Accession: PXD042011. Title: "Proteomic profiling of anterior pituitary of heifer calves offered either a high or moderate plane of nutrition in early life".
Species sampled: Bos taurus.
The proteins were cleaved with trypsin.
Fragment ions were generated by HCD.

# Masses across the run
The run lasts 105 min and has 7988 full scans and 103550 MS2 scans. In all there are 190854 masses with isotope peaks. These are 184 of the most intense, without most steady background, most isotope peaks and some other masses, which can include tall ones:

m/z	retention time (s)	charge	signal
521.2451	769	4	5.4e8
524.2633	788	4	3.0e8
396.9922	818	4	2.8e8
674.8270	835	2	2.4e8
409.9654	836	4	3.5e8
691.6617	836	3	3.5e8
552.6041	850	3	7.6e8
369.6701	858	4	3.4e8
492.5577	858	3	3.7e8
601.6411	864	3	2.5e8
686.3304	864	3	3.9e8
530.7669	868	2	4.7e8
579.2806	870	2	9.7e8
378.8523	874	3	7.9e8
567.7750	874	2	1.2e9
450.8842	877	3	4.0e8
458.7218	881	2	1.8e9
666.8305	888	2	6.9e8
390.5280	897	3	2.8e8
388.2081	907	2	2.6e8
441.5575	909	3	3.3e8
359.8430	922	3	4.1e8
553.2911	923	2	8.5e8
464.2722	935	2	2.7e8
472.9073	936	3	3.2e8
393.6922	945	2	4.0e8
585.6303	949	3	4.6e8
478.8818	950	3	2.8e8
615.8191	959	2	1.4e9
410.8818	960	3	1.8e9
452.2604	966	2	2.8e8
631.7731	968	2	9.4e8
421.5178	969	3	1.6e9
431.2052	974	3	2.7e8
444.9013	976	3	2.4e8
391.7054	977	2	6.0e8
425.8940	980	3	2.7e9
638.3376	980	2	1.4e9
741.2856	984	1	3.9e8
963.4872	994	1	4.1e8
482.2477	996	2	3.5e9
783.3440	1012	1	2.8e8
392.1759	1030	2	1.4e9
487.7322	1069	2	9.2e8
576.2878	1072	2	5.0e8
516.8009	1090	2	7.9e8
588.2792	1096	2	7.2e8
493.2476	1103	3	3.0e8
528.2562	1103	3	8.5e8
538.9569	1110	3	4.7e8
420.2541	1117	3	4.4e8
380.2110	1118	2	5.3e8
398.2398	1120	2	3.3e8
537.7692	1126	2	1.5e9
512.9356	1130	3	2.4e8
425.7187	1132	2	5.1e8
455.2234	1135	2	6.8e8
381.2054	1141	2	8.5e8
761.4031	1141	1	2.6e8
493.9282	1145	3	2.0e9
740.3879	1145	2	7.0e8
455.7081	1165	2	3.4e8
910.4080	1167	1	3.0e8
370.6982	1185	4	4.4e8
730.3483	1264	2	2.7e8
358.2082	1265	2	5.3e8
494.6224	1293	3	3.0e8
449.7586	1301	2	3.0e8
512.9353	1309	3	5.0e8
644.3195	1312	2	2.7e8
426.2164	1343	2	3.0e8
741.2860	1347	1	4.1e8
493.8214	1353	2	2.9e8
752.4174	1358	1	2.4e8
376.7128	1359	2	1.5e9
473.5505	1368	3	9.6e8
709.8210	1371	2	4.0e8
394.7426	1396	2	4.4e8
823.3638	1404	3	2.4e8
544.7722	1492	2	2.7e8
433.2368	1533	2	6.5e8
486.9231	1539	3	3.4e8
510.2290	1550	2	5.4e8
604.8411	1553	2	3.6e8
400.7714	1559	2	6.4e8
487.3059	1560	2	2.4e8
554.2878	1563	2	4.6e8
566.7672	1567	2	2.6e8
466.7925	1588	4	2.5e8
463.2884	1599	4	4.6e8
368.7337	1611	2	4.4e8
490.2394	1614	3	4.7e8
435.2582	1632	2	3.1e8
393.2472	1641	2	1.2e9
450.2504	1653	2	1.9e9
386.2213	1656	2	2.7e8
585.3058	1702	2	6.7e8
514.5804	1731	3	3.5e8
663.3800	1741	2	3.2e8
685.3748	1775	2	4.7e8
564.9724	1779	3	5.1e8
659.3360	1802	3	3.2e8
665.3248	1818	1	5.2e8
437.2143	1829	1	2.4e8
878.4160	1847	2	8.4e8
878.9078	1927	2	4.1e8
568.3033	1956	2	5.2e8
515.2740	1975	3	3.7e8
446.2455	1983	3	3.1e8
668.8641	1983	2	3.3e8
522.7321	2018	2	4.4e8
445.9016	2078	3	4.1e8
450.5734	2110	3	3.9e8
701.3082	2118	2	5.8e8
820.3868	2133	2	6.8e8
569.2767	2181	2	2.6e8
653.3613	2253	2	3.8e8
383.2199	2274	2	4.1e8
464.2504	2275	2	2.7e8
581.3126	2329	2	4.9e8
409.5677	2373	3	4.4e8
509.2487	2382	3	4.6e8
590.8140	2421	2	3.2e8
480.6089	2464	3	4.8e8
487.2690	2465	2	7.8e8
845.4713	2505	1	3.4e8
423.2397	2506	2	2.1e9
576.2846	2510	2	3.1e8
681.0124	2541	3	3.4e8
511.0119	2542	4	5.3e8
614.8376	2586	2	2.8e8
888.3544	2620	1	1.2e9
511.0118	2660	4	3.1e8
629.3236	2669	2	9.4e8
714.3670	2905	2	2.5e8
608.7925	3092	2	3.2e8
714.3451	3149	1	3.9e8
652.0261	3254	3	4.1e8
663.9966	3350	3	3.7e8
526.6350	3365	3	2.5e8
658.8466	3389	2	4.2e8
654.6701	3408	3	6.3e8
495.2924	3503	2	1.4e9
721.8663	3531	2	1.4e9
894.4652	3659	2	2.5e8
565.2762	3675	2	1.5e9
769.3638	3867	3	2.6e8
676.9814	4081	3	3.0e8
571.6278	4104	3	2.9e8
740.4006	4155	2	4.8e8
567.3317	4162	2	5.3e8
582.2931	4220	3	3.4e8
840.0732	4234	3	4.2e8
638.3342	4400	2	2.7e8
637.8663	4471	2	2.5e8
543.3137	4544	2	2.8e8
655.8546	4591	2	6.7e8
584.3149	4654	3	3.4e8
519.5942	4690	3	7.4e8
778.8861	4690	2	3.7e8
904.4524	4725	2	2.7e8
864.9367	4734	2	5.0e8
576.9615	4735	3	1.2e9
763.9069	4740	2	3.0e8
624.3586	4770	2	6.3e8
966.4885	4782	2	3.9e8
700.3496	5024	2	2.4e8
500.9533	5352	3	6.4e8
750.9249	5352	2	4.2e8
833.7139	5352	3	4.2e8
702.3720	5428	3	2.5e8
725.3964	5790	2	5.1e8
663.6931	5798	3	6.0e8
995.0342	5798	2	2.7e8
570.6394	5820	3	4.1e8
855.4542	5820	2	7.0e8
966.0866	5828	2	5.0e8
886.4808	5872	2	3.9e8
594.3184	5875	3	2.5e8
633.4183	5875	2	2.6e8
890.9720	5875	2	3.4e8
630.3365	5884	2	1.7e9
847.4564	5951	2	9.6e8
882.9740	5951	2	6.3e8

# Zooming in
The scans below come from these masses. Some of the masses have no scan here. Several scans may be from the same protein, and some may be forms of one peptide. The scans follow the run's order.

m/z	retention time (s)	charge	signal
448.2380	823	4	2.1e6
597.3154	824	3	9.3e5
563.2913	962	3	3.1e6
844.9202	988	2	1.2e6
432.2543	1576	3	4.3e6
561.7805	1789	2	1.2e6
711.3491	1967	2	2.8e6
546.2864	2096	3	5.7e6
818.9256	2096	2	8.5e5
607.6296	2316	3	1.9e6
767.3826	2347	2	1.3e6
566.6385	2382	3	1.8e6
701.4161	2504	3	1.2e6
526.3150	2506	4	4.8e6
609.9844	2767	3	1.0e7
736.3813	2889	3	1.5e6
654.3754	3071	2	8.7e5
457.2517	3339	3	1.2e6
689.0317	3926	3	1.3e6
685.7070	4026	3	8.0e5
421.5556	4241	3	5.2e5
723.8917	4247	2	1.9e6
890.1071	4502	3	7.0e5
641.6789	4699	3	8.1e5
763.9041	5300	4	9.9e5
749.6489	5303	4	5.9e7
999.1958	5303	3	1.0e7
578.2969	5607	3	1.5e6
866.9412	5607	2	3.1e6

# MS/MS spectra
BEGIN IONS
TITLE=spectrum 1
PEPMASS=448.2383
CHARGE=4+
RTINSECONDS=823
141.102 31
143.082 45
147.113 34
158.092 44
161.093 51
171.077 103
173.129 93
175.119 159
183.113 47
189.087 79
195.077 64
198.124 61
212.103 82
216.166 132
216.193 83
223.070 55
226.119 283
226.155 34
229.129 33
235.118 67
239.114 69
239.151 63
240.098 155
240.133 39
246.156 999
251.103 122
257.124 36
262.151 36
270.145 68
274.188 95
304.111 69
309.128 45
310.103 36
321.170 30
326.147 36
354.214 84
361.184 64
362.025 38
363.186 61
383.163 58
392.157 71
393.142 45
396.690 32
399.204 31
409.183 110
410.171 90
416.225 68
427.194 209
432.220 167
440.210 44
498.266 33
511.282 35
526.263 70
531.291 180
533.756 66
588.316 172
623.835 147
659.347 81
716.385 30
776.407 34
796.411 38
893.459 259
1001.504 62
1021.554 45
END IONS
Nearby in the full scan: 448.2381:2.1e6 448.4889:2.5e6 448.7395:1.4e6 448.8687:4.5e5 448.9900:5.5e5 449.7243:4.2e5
Peak identities: [(175.12, "y1 +R"), (246.16, "y2 +A"), (361.18, "y3 +D"), (432.22, "y4 +A"), (531.29, "y5 +V"), (659.35, "y6 +Q"), (796.41, "y7 +H"), (893.46, "y8 +P"), (1021.55, "y9 +K"), (511.28, "y9^2"), (623.84, "y11^2 +PQ"), (416.23, "y11^3"), (257.12, "b2 +QQ"), (158.09, "y1-NH3"), (321.17, "y6-H2O^2"), (239.11, "b2-H2O"), (240.10, "b2-NH3"), (326.15, "b3-H2O"), (427.19, "b4-H2O"), (526.26, "b5-H2O"), (229.13, "a2"), (161.09, "int(ST-CO)"), (171.08, "int(ST-H2O)"), (189.09, "int(ST)"), (198.12, "int(PQ-CO)"), (226.12, "int(PQ)"), (226.16, "int(KP)"), (235.12, "int(PH)"), (354.21, "int(PQK)"), (716.39, "int(PQKPHQ)")]
Best hit: QQSTVPQKPHQVADAR - 99%
Protein: Polymerase delta-interacting protein 3 (POLDIP3, A7YW33)

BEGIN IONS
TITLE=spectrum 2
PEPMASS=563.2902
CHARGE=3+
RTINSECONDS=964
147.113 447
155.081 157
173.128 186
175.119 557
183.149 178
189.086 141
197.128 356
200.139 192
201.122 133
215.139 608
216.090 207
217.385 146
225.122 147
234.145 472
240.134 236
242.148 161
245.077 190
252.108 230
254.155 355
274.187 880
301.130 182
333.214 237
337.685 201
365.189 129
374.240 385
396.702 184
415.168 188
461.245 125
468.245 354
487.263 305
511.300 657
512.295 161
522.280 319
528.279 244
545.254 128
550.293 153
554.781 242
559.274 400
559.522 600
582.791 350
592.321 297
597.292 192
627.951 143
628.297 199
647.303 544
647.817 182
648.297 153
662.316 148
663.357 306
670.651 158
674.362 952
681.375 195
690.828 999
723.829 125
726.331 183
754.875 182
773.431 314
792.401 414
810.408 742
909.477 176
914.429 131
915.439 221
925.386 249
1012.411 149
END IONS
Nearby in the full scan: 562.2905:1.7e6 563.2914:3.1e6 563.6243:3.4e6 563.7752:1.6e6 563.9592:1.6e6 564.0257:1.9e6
Peak identities: [(147.11, "y1 +K"), (374.24, "y3 +NL"), (511.30, "y4 +H"), (674.36, "y5 +Y"), (337.69, "y5^2"), (773.43, "y6 +V"), (487.26, "y8^2 +AE"), (545.25, "b4"), (915.44, "b8")]
Best hit: [Carbamidomethyl]-EAMRIGAEVYHNLK - 35% or EAM[Carbamidomethyl]RIGAEVYHNLK - 15% or E[Carbamidomethyl]AMRIGAEVYHNLK - 5% or EAMRIGAE[Carbamidomethyl]VYHNLK - 5% or none of these - 40%
Protein: Alpha-enolase (ENO1, Q9XSJ4), if the peptide is right

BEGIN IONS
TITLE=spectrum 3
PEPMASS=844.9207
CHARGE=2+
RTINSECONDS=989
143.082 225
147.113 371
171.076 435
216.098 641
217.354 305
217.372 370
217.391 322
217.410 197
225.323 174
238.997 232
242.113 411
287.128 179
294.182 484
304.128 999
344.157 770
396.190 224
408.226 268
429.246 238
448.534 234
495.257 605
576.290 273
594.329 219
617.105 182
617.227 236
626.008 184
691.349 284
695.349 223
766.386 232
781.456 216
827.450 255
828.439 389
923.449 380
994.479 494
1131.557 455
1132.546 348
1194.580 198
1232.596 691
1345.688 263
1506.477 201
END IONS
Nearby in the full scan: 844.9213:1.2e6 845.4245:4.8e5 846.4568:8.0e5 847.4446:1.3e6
Peak identities: [(147.11, "y1 +K"), (294.18, "y2 +F"), (408.23, "y3 +N"), (495.26, "y4 +S"), (594.33, "y5 +V"), (1131.56, "y10"), (1232.60, "y11 +T"), (1345.69, "y12 +I"), (216.10, "b2 +SQ"), (344.16, "b3 +Q"), (695.35, "b6 +ITH"), (766.39, "b7 +A"), (994.48, "b9 +NN"), (1194.58, "b11 +TV")]
Best hit: SQQITHANNTVSNFK - 99%
Protein: Heat shock protein 105 kDa (HSPH1, Q0IIM3)

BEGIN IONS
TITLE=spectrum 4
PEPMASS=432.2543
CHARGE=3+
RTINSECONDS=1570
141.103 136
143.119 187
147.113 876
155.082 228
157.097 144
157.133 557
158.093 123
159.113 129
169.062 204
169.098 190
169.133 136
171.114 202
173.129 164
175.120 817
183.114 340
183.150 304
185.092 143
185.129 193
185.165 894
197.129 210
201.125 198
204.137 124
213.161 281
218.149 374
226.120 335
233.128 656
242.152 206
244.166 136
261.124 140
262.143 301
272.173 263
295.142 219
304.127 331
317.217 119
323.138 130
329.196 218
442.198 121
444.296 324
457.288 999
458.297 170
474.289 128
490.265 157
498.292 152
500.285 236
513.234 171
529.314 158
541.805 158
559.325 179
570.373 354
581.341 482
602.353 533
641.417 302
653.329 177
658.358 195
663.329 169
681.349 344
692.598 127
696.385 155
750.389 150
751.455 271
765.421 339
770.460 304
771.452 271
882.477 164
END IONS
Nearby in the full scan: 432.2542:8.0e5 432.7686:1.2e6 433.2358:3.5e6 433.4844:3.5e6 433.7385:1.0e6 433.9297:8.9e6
Peak identities: [(147.11, "y1 +K"), (457.29, "y4 +PGR"), (570.37, "y5 +L"), (641.42, "y6 +A"), (770.46, "y7 +E"), (498.29, "y9^2 +PQ"), (541.81, "y10^2 +S"), (213.16, "b2 +IV"), (185.17, "a2"), (442.20, "int(SPQE)")]
Best hit: IVSPQEALPGRK - 99%
Protein: Mitochondrial peptide methionine sulfoxide reductase (MSRA, P54149)

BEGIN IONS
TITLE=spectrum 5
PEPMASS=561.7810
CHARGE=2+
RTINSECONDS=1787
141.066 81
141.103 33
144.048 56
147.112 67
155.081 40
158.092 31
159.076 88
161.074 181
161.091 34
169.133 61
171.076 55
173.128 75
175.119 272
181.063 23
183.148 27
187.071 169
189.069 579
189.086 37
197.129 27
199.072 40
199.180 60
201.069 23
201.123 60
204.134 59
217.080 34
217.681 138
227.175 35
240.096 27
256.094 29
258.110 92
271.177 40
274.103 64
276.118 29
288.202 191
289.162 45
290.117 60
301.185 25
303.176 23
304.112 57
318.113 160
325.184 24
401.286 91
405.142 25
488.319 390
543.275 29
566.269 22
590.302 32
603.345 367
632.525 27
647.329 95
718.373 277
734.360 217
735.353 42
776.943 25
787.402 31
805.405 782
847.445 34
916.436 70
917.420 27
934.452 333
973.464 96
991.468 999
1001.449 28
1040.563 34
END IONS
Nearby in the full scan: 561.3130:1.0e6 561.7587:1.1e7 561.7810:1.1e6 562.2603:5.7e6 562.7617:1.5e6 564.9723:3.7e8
Peak identities: [(175.12, "y1 +R"), (289.16, "y2 +N"), (590.30, "y5 +PFG"), (647.33, "y6 +G"), (734.36, "y7 +S"), (847.45, "y8 +I"), (189.09, "b2 +TS"), (276.12, "b3 +S"), (158.09, "y1-NH3"), (171.08, "b2-H2O"), (258.11, "b3-H2O"), (161.09, "a2")]
Best hit: TSSISGPFGNR - 90%
Protein: Periodic tryptophan protein 1 homolog (PWP1, Q2HJ56)
Looks chimeric with: MGESDDSILR, 2+, precursor 561.76. Ions: b2 189.07, y2 288.20, b3 318.11, y3 401.29, b4 405.14, y4 488.32, y5 603.35, y6 718.37, y7 805.41, y8 934.45, y9 991.47

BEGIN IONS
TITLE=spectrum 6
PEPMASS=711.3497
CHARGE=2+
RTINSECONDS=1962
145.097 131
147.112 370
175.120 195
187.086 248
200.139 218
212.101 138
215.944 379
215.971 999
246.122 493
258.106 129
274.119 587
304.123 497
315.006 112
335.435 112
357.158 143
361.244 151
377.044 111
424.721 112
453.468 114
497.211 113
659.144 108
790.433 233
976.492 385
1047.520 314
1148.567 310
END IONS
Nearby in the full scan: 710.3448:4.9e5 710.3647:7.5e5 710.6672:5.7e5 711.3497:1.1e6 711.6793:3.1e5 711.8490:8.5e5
Peak identities: [(147.11, "y1 +K"), (361.24, "y3 +IT"), (790.43, "y7"), (976.49, "y9 +AD"), (1047.52, "y10 +A"), (1148.57, "y11 +T"), (274.12, "b2 +SW"), (357.16, "b3-H2O"), (246.12, "a2"), (258.11, "int(AAD)")]
Best hit: SWTAADTEAQITK - 80% or SWTAGETEAQITK - 5%

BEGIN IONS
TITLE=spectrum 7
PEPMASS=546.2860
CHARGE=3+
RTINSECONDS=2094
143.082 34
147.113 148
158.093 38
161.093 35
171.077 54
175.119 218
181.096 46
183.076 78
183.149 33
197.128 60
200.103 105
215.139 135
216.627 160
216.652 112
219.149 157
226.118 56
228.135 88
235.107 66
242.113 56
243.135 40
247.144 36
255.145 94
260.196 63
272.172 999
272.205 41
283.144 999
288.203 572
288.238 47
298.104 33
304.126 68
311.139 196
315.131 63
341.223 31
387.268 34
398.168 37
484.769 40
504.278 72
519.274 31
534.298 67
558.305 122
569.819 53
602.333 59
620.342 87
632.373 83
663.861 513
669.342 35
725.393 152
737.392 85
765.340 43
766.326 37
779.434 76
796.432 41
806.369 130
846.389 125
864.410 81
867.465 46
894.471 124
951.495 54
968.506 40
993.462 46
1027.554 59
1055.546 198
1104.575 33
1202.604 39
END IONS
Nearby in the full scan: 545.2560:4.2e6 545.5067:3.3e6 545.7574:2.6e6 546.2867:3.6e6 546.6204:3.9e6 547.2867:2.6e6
Peak identities: [(175.12, "y1 +R"), (272.17, "y2 +P"), (725.39, "y7"), (484.77, "y9^2 +SR"), (534.30, "y10^2 +V"), (569.82, "y11^2 +A"), (620.34, "y12^2 +T"), (663.86, "y13^2 +S"), (737.39, "y14^2 +F"), (311.14, "b2 +YF"), (398.17, "b3 +S"), (158.09, "y1-NH3"), (255.15, "y2-NH3"), (951.50, "y9-NH3"), (283.14, "a2"), (228.14, "int(GLG)"), (235.11, "int(FS)")]
Best hit: YFSTAVSRPGLGEPR - 99%
Protein: BOLA class I histocompatibility antigen, alpha chain BL3-6 (P13752)

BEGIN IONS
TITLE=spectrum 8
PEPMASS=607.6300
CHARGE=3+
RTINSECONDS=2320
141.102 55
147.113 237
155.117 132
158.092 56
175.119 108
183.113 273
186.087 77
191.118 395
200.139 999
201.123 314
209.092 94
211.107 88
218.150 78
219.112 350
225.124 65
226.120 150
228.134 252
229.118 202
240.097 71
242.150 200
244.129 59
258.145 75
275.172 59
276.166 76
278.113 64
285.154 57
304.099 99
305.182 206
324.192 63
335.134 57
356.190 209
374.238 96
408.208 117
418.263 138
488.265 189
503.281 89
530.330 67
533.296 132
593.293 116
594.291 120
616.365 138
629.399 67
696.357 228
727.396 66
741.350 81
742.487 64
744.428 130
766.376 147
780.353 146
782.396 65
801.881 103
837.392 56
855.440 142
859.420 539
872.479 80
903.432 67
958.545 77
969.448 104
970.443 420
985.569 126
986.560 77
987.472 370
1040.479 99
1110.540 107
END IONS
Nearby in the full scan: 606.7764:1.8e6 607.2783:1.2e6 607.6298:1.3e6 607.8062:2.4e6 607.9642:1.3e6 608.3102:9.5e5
Peak identities: [(147.11, "y1 +K"), (408.21, "y4 +SSS"), (766.38, "y8"), (903.43, "y9 +H"), (1040.48, "y10 +H"), (801.88, "y16^2"), (837.39, "y17^2 +A"), (219.11, "b2 +FA"), (191.12, "a2")]
Best hit: FAASGSFLHHMAGVSSSK - 90%
Protein: Polymerase delta-interacting protein 3 (POLDIP3, A7YW33)
Looks chimeric with: EVLQQLEVQK, 2+, precursor 607.34. Ions: b2 229.12, y2 275.17, y3 374.24, y4 503.28, y5 616.37, y7 872.48, y8 985.57

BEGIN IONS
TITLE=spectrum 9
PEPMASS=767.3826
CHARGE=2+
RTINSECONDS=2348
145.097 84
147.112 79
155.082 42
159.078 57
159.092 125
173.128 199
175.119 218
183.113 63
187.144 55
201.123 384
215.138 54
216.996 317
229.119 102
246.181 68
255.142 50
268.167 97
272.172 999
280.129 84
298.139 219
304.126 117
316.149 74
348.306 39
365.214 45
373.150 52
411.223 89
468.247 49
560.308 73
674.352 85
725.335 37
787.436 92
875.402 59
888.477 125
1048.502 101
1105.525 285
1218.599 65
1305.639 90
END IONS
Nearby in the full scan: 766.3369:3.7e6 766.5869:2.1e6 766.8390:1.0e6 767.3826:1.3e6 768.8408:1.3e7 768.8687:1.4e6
Peak identities: [(147.11, "y1 +K"), (246.18, "y2 +V"), (560.31, "y5 +GQE"), (674.35, "y6 +N"), (787.44, "y7 +L"), (888.48, "y8 +T"), (1048.50, "y9 +C[Carbamidomethyl]"), (1105.53, "y10 +G"), (1218.60, "y11 +L"), (1305.64, "y12 +S"), (229.12, "b2 +EV"), (316.15, "b3 +S"), (298.14, "b3-H2O"), (411.22, "b4-H2O"), (468.25, "b5-H2O"), (201.12, "a2"), (187.14, "int(TL-CO)"), (215.14, "int(TL)")]
Best hit: EVSLGC[Carbamidomethyl]TLNGQEVK - 99%
Protein: Beta-2-syntrophin (SNTB2, F6QN89)

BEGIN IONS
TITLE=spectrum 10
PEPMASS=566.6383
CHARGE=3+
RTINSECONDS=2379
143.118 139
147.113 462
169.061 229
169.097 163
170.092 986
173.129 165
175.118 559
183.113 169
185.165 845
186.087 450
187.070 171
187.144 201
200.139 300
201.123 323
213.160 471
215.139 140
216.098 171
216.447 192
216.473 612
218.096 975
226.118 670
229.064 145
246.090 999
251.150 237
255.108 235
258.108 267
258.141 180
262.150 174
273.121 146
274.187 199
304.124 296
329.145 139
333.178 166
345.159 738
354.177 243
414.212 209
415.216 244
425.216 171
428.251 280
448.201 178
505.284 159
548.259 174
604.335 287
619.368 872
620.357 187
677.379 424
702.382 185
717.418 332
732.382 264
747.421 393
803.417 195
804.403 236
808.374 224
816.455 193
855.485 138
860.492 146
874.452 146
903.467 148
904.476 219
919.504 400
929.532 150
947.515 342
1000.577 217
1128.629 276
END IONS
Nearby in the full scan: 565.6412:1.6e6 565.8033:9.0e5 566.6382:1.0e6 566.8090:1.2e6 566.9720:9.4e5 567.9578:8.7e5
Peak identities: [(147.11, "y1 +K"), (333.18, "y3 +GE"), (816.46, "y7"), (929.53, "y8 +L"), (1000.58, "y9 +A"), (1128.63, "y10 +Q"), (677.38, "y12^2 +PQ"), (246.09, "b2 +NM"), (345.16, "b3 +V"), (258.14, "y2-H2O"), (229.06, "b2-NH3"), (218.10, "a2"), (354.18, "int(PQQ)"), (425.22, "int(PQQA)")]
Best hit: NMVPQQALVVREGEK - 99%
Protein: Sodium/potassium-transporting ATPase subunit alpha-2 (ATP1A2, A2VDL6)

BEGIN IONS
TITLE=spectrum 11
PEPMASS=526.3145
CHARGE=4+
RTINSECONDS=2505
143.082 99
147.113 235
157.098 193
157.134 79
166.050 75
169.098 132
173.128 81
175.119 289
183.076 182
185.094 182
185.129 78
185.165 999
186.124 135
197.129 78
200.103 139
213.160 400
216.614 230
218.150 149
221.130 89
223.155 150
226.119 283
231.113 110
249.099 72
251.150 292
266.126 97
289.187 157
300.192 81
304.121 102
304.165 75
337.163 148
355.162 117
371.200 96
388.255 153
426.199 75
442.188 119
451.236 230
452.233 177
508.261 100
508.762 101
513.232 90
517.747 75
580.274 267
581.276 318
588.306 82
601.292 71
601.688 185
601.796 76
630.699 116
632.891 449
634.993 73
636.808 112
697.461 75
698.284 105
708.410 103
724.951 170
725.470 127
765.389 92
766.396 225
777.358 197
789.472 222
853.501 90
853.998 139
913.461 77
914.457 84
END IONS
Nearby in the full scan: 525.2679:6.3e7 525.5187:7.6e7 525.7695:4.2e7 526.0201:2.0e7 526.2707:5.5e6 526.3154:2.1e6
Peak identities: [(147.11, "y1 +K"), (218.15, "y2 +A"), (289.19, "y3 +A"), (388.26, "y4 +V"), (697.46, "y7 +PLV"), (632.89, "y12^2"), (724.95, "y14^2 +AL"), (789.47, "y15^2 +E"), (853.50, "y16^2 +Q"), (601.69, "y17^3 +P"), (630.70, "y18^3 +S"), (213.16, "b2 +IV"), (300.19, "b3 +S"), (185.17, "a2"), (355.16, "int(PQE)"), (426.20, "int(PQEA)"), (854.00, "y16^2 13C")]
Best hit: IVSPQEALPGRKEPLVVAAK - 99%
Protein: Mitochondrial peptide methionine sulfoxide reductase (MSRA, P54149)

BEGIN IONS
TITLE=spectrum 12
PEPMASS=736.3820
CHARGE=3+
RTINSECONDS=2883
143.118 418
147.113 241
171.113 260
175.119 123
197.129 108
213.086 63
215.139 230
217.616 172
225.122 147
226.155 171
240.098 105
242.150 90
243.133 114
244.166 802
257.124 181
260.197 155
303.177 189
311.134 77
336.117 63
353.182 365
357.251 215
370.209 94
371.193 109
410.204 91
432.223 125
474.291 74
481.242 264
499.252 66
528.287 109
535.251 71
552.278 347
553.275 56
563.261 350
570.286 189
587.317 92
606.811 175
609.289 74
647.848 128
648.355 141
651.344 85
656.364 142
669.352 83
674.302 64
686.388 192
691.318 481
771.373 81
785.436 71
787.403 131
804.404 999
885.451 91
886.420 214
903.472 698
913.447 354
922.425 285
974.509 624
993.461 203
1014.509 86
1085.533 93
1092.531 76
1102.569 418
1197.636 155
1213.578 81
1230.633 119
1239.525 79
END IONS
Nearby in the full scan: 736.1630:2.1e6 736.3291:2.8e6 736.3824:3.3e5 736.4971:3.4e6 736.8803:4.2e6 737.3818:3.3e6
Peak identities: [(147.11, "y1 +K"), (260.20, "y2 +L"), (1197.64, "y11"), (647.85, "y12^2 +P"), (528.29, "b5"), (913.45, "b9"), (885.45, "a9"), (648.36, "y12^2 13C")]
Best hit: RVNSAPSSNPPAEVDPDTILK - 90%
Protein: Polymerase delta-interacting protein 3 (POLDIP3, A7YW33)
Looks chimeric with: ELQQAVLQMEQR, 2+, precursor 736.88. Ions: y1 175.12, b2 243.13, y2 303.18, b3 371.19, y3 432.22, b4 499.25, y4 563.26, b5 570.29, b6 669.35, y5 691.32, y6 804.40, y7 903.47, y8 974.51, y9 1102.57, y10 1230.63

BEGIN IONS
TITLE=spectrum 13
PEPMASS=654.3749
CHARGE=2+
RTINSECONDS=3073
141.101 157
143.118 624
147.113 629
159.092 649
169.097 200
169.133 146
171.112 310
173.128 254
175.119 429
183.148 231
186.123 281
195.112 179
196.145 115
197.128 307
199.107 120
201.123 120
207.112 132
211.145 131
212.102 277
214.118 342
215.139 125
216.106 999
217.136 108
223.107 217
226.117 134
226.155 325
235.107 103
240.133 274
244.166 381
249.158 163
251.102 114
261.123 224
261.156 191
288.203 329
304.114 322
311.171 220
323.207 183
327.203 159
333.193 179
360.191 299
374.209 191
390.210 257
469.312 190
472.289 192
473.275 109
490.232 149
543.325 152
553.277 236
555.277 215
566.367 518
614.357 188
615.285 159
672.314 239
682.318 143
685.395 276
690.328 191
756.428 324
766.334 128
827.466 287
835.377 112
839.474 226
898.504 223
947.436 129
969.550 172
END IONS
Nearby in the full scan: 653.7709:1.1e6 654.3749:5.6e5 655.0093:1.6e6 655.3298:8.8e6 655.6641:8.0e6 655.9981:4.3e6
Peak identities: [(175.12, "y1 +R"), (472.29, "y4 +PLS"), (543.33, "y5 +A"), (614.36, "y6 +A"), (685.40, "y7 +A"), (756.43, "y8 +A"), (827.47, "y9 +A"), (898.50, "y10 +A"), (969.55, "y11 +A"), (171.11, "b2 +GL"), (143.12, "a2"), (214.12, "int(AAA)"), (240.13, "int(PAA)"), (311.17, "int(PAAA)")]
Best hit: GLPAAAAAAAAPLSR - 99%
Protein: Family with sequence similarity 8 member A1 (FAM8A1, A2VE72)

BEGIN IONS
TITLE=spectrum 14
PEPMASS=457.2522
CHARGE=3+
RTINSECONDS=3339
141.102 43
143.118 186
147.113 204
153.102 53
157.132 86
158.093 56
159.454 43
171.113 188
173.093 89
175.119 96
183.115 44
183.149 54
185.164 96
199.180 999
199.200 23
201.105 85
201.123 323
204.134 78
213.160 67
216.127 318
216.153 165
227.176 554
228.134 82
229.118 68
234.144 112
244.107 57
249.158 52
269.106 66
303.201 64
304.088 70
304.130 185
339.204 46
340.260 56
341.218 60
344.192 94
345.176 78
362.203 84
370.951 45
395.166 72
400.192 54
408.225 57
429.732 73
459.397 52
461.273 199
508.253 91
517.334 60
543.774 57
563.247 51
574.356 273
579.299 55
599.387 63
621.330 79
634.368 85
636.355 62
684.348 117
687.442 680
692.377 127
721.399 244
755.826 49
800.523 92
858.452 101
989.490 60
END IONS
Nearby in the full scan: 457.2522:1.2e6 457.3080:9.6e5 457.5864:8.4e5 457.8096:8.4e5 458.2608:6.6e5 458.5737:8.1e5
Peak identities: [(175.12, "y1 +R"), (634.37, "y5"), (721.40, "y6 +S"), (858.45, "y7 +H"), (429.73, "y7^2"), (989.49, "y8 +M"), (543.77, "y9^2 +P"), (171.11, "b2 +VA"), (158.09, "y1-NH3"), (153.10, "b2-H2O"), (143.12, "a2")]
Best hit: VALPMHSFAQLR - 99%
Protein: Trafficking protein particle complex subunit 10 (TRAPPC10, A0A3Q1M4U3)
Looks chimeric with: LLLLVQSK, 2+, precursor 457.31. Ions: y1 147.11, b2 227.18, y2 234.14, b3 340.26, y3 362.20, y4 461.27, y5 574.36, y6 687.44, y7 800.52

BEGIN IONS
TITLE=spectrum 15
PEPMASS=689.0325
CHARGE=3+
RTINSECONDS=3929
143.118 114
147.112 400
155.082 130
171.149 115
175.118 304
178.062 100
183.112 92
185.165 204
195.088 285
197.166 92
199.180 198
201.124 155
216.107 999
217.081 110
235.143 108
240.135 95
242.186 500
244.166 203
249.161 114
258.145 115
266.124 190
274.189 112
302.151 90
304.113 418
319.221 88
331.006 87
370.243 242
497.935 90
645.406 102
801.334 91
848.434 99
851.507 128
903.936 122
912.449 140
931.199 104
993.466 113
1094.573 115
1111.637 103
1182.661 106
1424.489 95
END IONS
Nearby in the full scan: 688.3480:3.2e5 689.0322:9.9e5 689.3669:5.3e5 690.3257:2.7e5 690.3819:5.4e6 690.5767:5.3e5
Peak identities: [(147.11, "y1 +K"), (1094.57, "y9"), (848.43, "y14^2"), (912.45, "y15^2 +Q"), (242.19, "b2 +LK"), (370.24, "b3 +Q"), (258.15, "y2-H2O"), (903.94, "y15-NH3^2")]
Best hit: LKQEEETLSFIRDSLEK - 80% or none of these - 20%
Protein: Exocyst complex component 7 (EXOC7, A0A3Q1MNT5), if the peptide is right

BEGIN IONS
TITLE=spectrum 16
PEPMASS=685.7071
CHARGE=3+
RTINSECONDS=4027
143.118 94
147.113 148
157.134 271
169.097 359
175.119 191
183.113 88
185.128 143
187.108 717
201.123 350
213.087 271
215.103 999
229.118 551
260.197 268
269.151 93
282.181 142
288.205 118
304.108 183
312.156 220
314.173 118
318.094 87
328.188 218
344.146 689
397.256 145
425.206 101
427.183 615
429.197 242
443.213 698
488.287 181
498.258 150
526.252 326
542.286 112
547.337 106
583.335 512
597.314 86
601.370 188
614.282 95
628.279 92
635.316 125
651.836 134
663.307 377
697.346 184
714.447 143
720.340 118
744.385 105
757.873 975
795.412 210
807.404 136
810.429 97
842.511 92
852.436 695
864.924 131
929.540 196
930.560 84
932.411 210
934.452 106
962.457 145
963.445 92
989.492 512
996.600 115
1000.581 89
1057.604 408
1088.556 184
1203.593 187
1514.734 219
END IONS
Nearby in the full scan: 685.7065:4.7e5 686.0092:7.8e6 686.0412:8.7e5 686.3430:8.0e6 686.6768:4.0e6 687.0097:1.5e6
Peak identities: [(147.11, "y1 +K"), (260.20, "y2 +L"), (996.60, "y10"), (547.34, "y11^2 +P"), (597.31, "b6"), (744.39, "b7 +F"), (962.46, "b9 +MS"), (635.32, "b12^2 +PPI")]
Best hit: RNSPAAFMSPPIGTVTPALK - 90%
Protein: Polymerase delta-interacting protein 3 (POLDIP3, A7YW33)
Looks chimeric with: ALQGASQIIAEIR, 2+, precursor 685.39. Ions: y1 175.12, b2 185.13, y2 288.21, y4 488.29, y5 601.37, y7 842.51, y8 929.54, y9 1000.58, y10 1057.60

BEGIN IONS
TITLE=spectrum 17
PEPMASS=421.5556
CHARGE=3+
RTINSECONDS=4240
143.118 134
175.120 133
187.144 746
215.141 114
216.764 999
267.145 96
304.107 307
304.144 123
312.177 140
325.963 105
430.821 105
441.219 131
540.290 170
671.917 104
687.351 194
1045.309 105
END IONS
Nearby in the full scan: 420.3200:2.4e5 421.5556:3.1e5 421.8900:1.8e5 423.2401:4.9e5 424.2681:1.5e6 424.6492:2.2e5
Peak identities: [(175.12, "y1 +R"), (312.18, "y2 +H"), (441.22, "y3 +E"), (540.29, "y4 +V"), (687.35, "y5 +F"), (215.14, "b2 +TL"), (187.14, "a2")]
Best hit: TLVDFFVEHR - 99%
Protein: ST8 alpha-N-acetyl-neuraminide alpha-2,8-sialyltransferase 3 (ST8SIA3, A0A3Q1LZS9)

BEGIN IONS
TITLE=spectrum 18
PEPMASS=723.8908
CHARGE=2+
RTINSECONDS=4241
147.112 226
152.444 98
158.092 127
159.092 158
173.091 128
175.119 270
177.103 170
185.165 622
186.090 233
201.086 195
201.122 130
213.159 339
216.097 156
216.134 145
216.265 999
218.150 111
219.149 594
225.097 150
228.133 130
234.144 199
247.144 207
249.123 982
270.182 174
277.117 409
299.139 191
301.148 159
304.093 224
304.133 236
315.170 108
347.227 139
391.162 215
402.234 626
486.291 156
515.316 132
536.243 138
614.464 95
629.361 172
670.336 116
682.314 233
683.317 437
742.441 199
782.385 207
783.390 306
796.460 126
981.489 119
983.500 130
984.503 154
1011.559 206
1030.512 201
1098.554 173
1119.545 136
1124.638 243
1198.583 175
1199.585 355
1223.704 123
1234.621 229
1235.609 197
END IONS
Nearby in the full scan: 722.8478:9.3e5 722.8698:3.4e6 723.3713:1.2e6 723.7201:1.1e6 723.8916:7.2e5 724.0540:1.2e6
Peak identities: [(147.11, "y1 +K"), (218.15, "y2 +A"), (402.23, "y4 +PS"), (515.32, "y5 +L"), (629.36, "y6 +N"), (742.44, "y7 +L"), (1234.62, "y11"), (213.16, "b2 +VL"), (270.18, "b3 +G"), (201.12, "y2-NH3"), (185.17, "a2")]
Best hit: VLGFC[Carbamidomethyl]QLNLPSAK - 99%
Protein: Sodium/potassium-transporting ATPase subunit alpha-2 (ATP1A2, A2VDL6)
Looks chimeric with: FENAFLSHVISQHQALLSK, 3+, precursor 723.72. Ions: y2 234.14, b2 277.12, y3 347.23, b3 391.16, y7 796.46, y9 1011.56, y10 1124.64, y11 1223.70

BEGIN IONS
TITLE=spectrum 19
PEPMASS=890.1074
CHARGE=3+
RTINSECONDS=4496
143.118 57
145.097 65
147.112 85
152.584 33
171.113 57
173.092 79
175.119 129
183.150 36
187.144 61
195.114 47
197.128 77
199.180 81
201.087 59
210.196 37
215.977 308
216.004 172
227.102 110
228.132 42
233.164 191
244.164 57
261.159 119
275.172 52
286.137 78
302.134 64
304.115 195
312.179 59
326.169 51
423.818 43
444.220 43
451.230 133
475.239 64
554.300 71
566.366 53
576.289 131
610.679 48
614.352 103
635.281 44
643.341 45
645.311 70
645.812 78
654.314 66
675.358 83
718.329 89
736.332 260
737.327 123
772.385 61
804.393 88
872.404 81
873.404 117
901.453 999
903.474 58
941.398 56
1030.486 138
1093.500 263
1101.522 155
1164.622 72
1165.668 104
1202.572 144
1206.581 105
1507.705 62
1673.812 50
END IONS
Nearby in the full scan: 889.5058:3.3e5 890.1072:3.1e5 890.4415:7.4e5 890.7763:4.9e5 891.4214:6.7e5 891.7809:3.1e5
Peak identities: [(175.12, "y1 +R"), (312.18, "y2 +H"), (475.24, "y3 +Y"), (576.29, "y4 +T"), (675.36, "y5 +V"), (804.39, "y6 +E"), (901.45, "y7 +P"), (451.23, "y7^2"), (1030.49, "y8 +E"), (1101.52, "y9 +A"), (1202.57, "y10 +T"), (261.16, "b2 +FI"), (233.16, "a2"), (302.13, "int(TAE)"), (326.17, "int(PEV)"), (635.28, "int(PPNYY)"), (643.34, "int(PPYLTA)"), (736.33, "int(PPNYYT)")]
Best hit: FIPPNYYTPPYLTAEPEVTYHR - 99%
Protein: [Pyruvate dehydrogenase [acetyl-transferring]]-phosphatase 1, mitochondrial (PDP1, P35816)

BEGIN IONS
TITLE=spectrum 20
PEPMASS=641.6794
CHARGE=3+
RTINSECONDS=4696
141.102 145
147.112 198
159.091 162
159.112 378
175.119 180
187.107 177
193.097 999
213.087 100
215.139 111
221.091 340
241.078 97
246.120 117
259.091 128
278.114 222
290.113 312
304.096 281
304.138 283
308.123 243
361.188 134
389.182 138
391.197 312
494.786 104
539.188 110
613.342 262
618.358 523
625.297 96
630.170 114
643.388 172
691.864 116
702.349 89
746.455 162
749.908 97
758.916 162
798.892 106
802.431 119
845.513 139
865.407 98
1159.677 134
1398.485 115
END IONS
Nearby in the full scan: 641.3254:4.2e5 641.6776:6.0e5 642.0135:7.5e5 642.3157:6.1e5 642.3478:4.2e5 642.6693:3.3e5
Peak identities: [(147.11, "y1 +K"), (159.11, "y3^2 +GL"), (618.36, "y6 +PFG"), (746.46, "y7 +K"), (845.51, "y8 +V"), (1159.68, "y11 +SNL"), (758.92, "y14^2 +EEV"), (221.09, "b2 +GY"), (308.12, "b3 +S"), (749.91, "y14-H2O^2"), (290.11, "b3-H2O"), (389.18, "b4-H2O"), (193.10, "a2"), (187.11, "int(SV)"), (259.09, "int(EE)")]
Best hit: GYSVEEVSNLVKPFGGLK - 99%
Protein: Zinc finger protein 638 (ZNF638, A0AAA9TB71)

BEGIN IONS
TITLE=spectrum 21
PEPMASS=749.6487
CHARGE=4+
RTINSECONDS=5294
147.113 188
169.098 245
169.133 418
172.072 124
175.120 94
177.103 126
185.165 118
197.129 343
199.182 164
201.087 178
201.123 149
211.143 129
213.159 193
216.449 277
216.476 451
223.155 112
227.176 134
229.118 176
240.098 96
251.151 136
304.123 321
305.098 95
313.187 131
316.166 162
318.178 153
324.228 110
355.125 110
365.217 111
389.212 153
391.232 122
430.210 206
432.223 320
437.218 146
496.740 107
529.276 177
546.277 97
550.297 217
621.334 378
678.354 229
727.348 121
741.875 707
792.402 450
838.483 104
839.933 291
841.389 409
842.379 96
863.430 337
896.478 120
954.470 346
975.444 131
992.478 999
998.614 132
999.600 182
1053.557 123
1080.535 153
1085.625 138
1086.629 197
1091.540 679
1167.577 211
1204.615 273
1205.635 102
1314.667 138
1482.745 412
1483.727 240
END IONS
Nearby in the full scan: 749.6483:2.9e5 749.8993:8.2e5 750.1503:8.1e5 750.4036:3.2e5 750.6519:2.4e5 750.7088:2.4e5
Peak identities: [(147.11, "y1 +K"), (318.18, "y3 +GN"), (389.21, "y4 +A"), (727.35, "y8"), (841.39, "y9 +N"), (954.47, "y10 +I"), (1053.56, "y11 +V"), (1167.58, "y12 +N"), (1314.67, "y13 +F"), (1482.75, "y15 +PA"), (741.88, "y15^2"), (839.93, "y17^2 +PV"), (896.48, "y18^2 +L"), (251.15, "b2 +HI"), (437.22, "b4 +AD"), (550.30, "b5 +L"), (621.33, "b6 +A"), (678.35, "b7 +G"), (792.40, "b8 +N"), (863.43, "b9 +A"), (432.22, "b9^2"), (992.48, "b10 +E"), (496.74, "b10^2"), (1091.54, "b11 +V"), (546.28, "b11^2"), (1204.62, "b12 +I"), (975.44, "b10-NH3"), (223.16, "a2"), (169.10, "int(PA)"), (169.13, "int(PV-CO)"), (172.07, "int(GN)"), (185.17, "int(VI-CO)"), (197.13, "int(PV)"), (199.18, "int(IL-CO)"), (201.09, "int(AE)"), (201.12, "int(DL-CO)"), (211.14, "int(LP)"), (213.16, "int(VI)"), (227.18, "int(IL)"), (229.12, "int(DL)"), (316.17, "int(PAF)"), (324.23, "int(ILP)"), (365.22, "int(PVPA)"), (430.21, "int(PAFN)"), (529.28, "int(PAFNV)")]
Best hit: HIADLAGNAEVILPVPAFNVINGGSHAGNK - 99%
Protein: Alpha-enolase (ENO1, Q9XSJ4)

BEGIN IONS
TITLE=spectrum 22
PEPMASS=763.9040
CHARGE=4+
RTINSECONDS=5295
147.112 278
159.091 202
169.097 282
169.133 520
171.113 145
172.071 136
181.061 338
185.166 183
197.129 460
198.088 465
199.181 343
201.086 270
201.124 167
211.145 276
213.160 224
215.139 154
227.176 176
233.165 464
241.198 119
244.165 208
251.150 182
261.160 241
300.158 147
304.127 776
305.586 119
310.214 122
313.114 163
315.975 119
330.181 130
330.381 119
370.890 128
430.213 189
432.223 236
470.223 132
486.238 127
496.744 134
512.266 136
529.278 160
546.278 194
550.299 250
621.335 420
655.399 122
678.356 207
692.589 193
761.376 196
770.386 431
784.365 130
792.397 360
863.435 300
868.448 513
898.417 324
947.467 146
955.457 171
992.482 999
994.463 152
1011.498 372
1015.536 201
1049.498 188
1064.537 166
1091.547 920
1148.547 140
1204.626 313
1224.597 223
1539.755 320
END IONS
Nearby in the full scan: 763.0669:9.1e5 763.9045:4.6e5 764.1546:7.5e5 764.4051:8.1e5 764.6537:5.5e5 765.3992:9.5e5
Compared with scan 21, this peptide measures about 57.02 Da heavier. Recurring here: scan 21's b9, b9^2, b10, b10^2, b11, b11^2, b12 and y1. Moved by the same mass: scan 21's y8 to 784.37, y9 to 898.42, y10 to 1011.50, y12 to 1224.60, y15 to 1539.76.
Peak identities: [(147.11, "y1 +K"), (261.16, "y2 +N"), (784.37, "y8"), (898.42, "y9 +N"), (1011.50, "y10 +I"), (1224.60, "y12 +NV"), (1539.76, "y15 +PAF"), (770.39, "y15^2"), (868.45, "y17^2 +PV"), (251.15, "b2 +HI"), (550.30, "b5 +ADL"), (621.34, "b6 +A"), (678.36, "b7 +G"), (792.40, "b8 +N"), (863.44, "b9 +A"), (432.22, "b9^2"), (992.48, "b10 +E"), (496.74, "b10^2"), (1091.55, "b11 +V"), (546.28, "b11^2"), (1204.63, "b12 +I"), (994.46, "y10-NH3"), (761.38, "y15-H2O^2"), (169.10, "int(PA)"), (169.13, "int(PV-CO)"), (172.07, "int(GN)"), (185.17, "int(VI-CO)"), (197.13, "int(PV)"), (199.18, "int(IL-CO)"), (201.09, "int(AE)"), (211.15, "int(LP)"), (213.16, "int(VI)"), (227.18, "int(IL)"), (310.21, "int(LPV)"), (529.28, "int(PAFNV)")]
Best hit: HIADLAGNAEVILPVPAFNVINGGSH[Carbamidomethyl]AGNK - 65% or none of these - 35%
Protein: Alpha-enolase (ENO1, Q9XSJ4), if the peptide is right

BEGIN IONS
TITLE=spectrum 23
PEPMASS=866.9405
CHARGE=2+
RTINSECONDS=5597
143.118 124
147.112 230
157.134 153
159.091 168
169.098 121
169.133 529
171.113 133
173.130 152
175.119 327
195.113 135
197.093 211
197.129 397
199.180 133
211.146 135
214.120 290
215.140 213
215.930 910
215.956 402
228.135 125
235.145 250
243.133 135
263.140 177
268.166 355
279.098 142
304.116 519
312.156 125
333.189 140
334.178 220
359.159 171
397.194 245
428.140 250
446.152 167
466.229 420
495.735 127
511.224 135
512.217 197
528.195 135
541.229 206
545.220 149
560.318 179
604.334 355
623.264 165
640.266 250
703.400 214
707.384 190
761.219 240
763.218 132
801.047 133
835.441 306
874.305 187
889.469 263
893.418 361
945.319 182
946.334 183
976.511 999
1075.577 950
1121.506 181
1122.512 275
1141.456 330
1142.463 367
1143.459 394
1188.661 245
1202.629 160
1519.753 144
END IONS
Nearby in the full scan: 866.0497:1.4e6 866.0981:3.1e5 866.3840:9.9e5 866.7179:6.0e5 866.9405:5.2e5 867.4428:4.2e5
Peak identities: [(147.11, "y1 +K"), (604.33, "y5"), (703.40, "y6 +V"), (889.47, "y7 +W"), (976.51, "y8 +S"), (1075.58, "y9 +V"), (1188.66, "y10 +I"), (1519.75, "y13 +DDT"), (214.12, "b2 +VN"), (545.22, "b5 +DDT"), (197.09, "b2-NH3"), (528.20, "b5-NH3"), (446.15, "int(NDDT)"), (159.09, "imm W")]
Best hit: VNDDTIVSWVNETLK - 99%
Protein: Lymphocyte cytosolic protein 1 (LCP1, A0A3Q1LSN0)

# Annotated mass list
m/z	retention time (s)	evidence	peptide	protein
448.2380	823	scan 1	QQSTVPQKPHQVADAR	POLDIP3
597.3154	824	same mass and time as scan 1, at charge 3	QQSTVPQKPHQVADAR	POLDIP3
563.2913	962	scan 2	[Carbamidomethyl]-EAMRIGAEVYHNLK (only a guess)	ENO1, if the peptide is right
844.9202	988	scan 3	SQQITHANNTVSNFK	HSPH1
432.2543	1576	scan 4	IVSPQEALPGRK	MSRA
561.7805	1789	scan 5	TSSISGPFGNR	PWP1
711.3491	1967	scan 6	SWTAADTEAQITK (uncertain)	-
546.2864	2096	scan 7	YFSTAVSRPGLGEPR	BOLA class I histocompatibility antigen, alpha chain BL3-6 (P13752)
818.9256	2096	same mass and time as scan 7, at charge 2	YFSTAVSRPGLGEPR	BOLA class I histocompatibility antigen, alpha chain BL3-6 (P13752)
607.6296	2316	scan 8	FAASGSFLHHMAGVSSSK	POLDIP3
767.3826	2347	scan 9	EVSLGC[Carbamidomethyl]TLNGQEVK	SNTB2
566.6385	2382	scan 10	NMVPQQALVVREGEK	ATP1A2
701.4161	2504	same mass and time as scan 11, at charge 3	IVSPQEALPGRKEPLVVAAK	MSRA
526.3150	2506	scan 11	IVSPQEALPGRKEPLVVAAK	MSRA
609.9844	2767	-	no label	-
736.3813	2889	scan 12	RVNSAPSSNPPAEVDPDTILK	POLDIP3
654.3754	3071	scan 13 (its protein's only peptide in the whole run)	GLPAAAAAAAAPLSR	FAM8A1 (rests on one peptide)
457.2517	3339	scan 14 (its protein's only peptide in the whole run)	VALPMHSFAQLR	TRAPPC10 (rests on one peptide)
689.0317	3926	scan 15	LKQEEETLSFIRDSLEK (uncertain)	EXOC7, if the peptide is right
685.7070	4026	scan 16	RNSPAAFMSPPIGTVTPALK	POLDIP3
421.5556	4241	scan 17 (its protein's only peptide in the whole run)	TLVDFFVEHR	ST8SIA3 (rests on one peptide)
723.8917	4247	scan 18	VLGFC[Carbamidomethyl]QLNLPSAK	ATP1A2
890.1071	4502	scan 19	FIPPNYYTPPYLTAEPEVTYHR	PDP1
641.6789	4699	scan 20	GYSVEEVSNLVKPFGGLK	ZNF638
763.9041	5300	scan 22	HIADLAGNAEVILPVPAFNVINGGSH[Carbamidomethyl]AGNK (uncertain)	ENO1, if the peptide is right
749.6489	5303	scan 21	HIADLAGNAEVILPVPAFNVINGGSHAGNK	ENO1
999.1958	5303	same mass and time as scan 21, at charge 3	HIADLAGNAEVILPVPAFNVINGGSHAGNK	ENO1
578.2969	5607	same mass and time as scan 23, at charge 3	VNDDTIVSWVNETLK	LCP1
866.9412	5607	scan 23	VNDDTIVSWVNETLK	LCP1

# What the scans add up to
- Scans 1, 8, 12 and 16: 4 peptides of Polymerase delta-interacting protein 3 (POLDIP3, A7YW33). These scans cover residues 103-118, 125-144, 201-218 and 380-400 of its 421 residues.
- Scans 4 and 11: 2 peptides of Mitochondrial peptide methionine sulfoxide reductase (MSRA, P54149). These scans cover residues 28-47 of its 233 residues.
- Scans 10 and 18: 2 peptides of Sodium/potassium-transporting ATPase subunit alpha-2 (ATP1A2, A2VDL6). These scans cover residues 161-175 and 549-561 of its 1020 residues.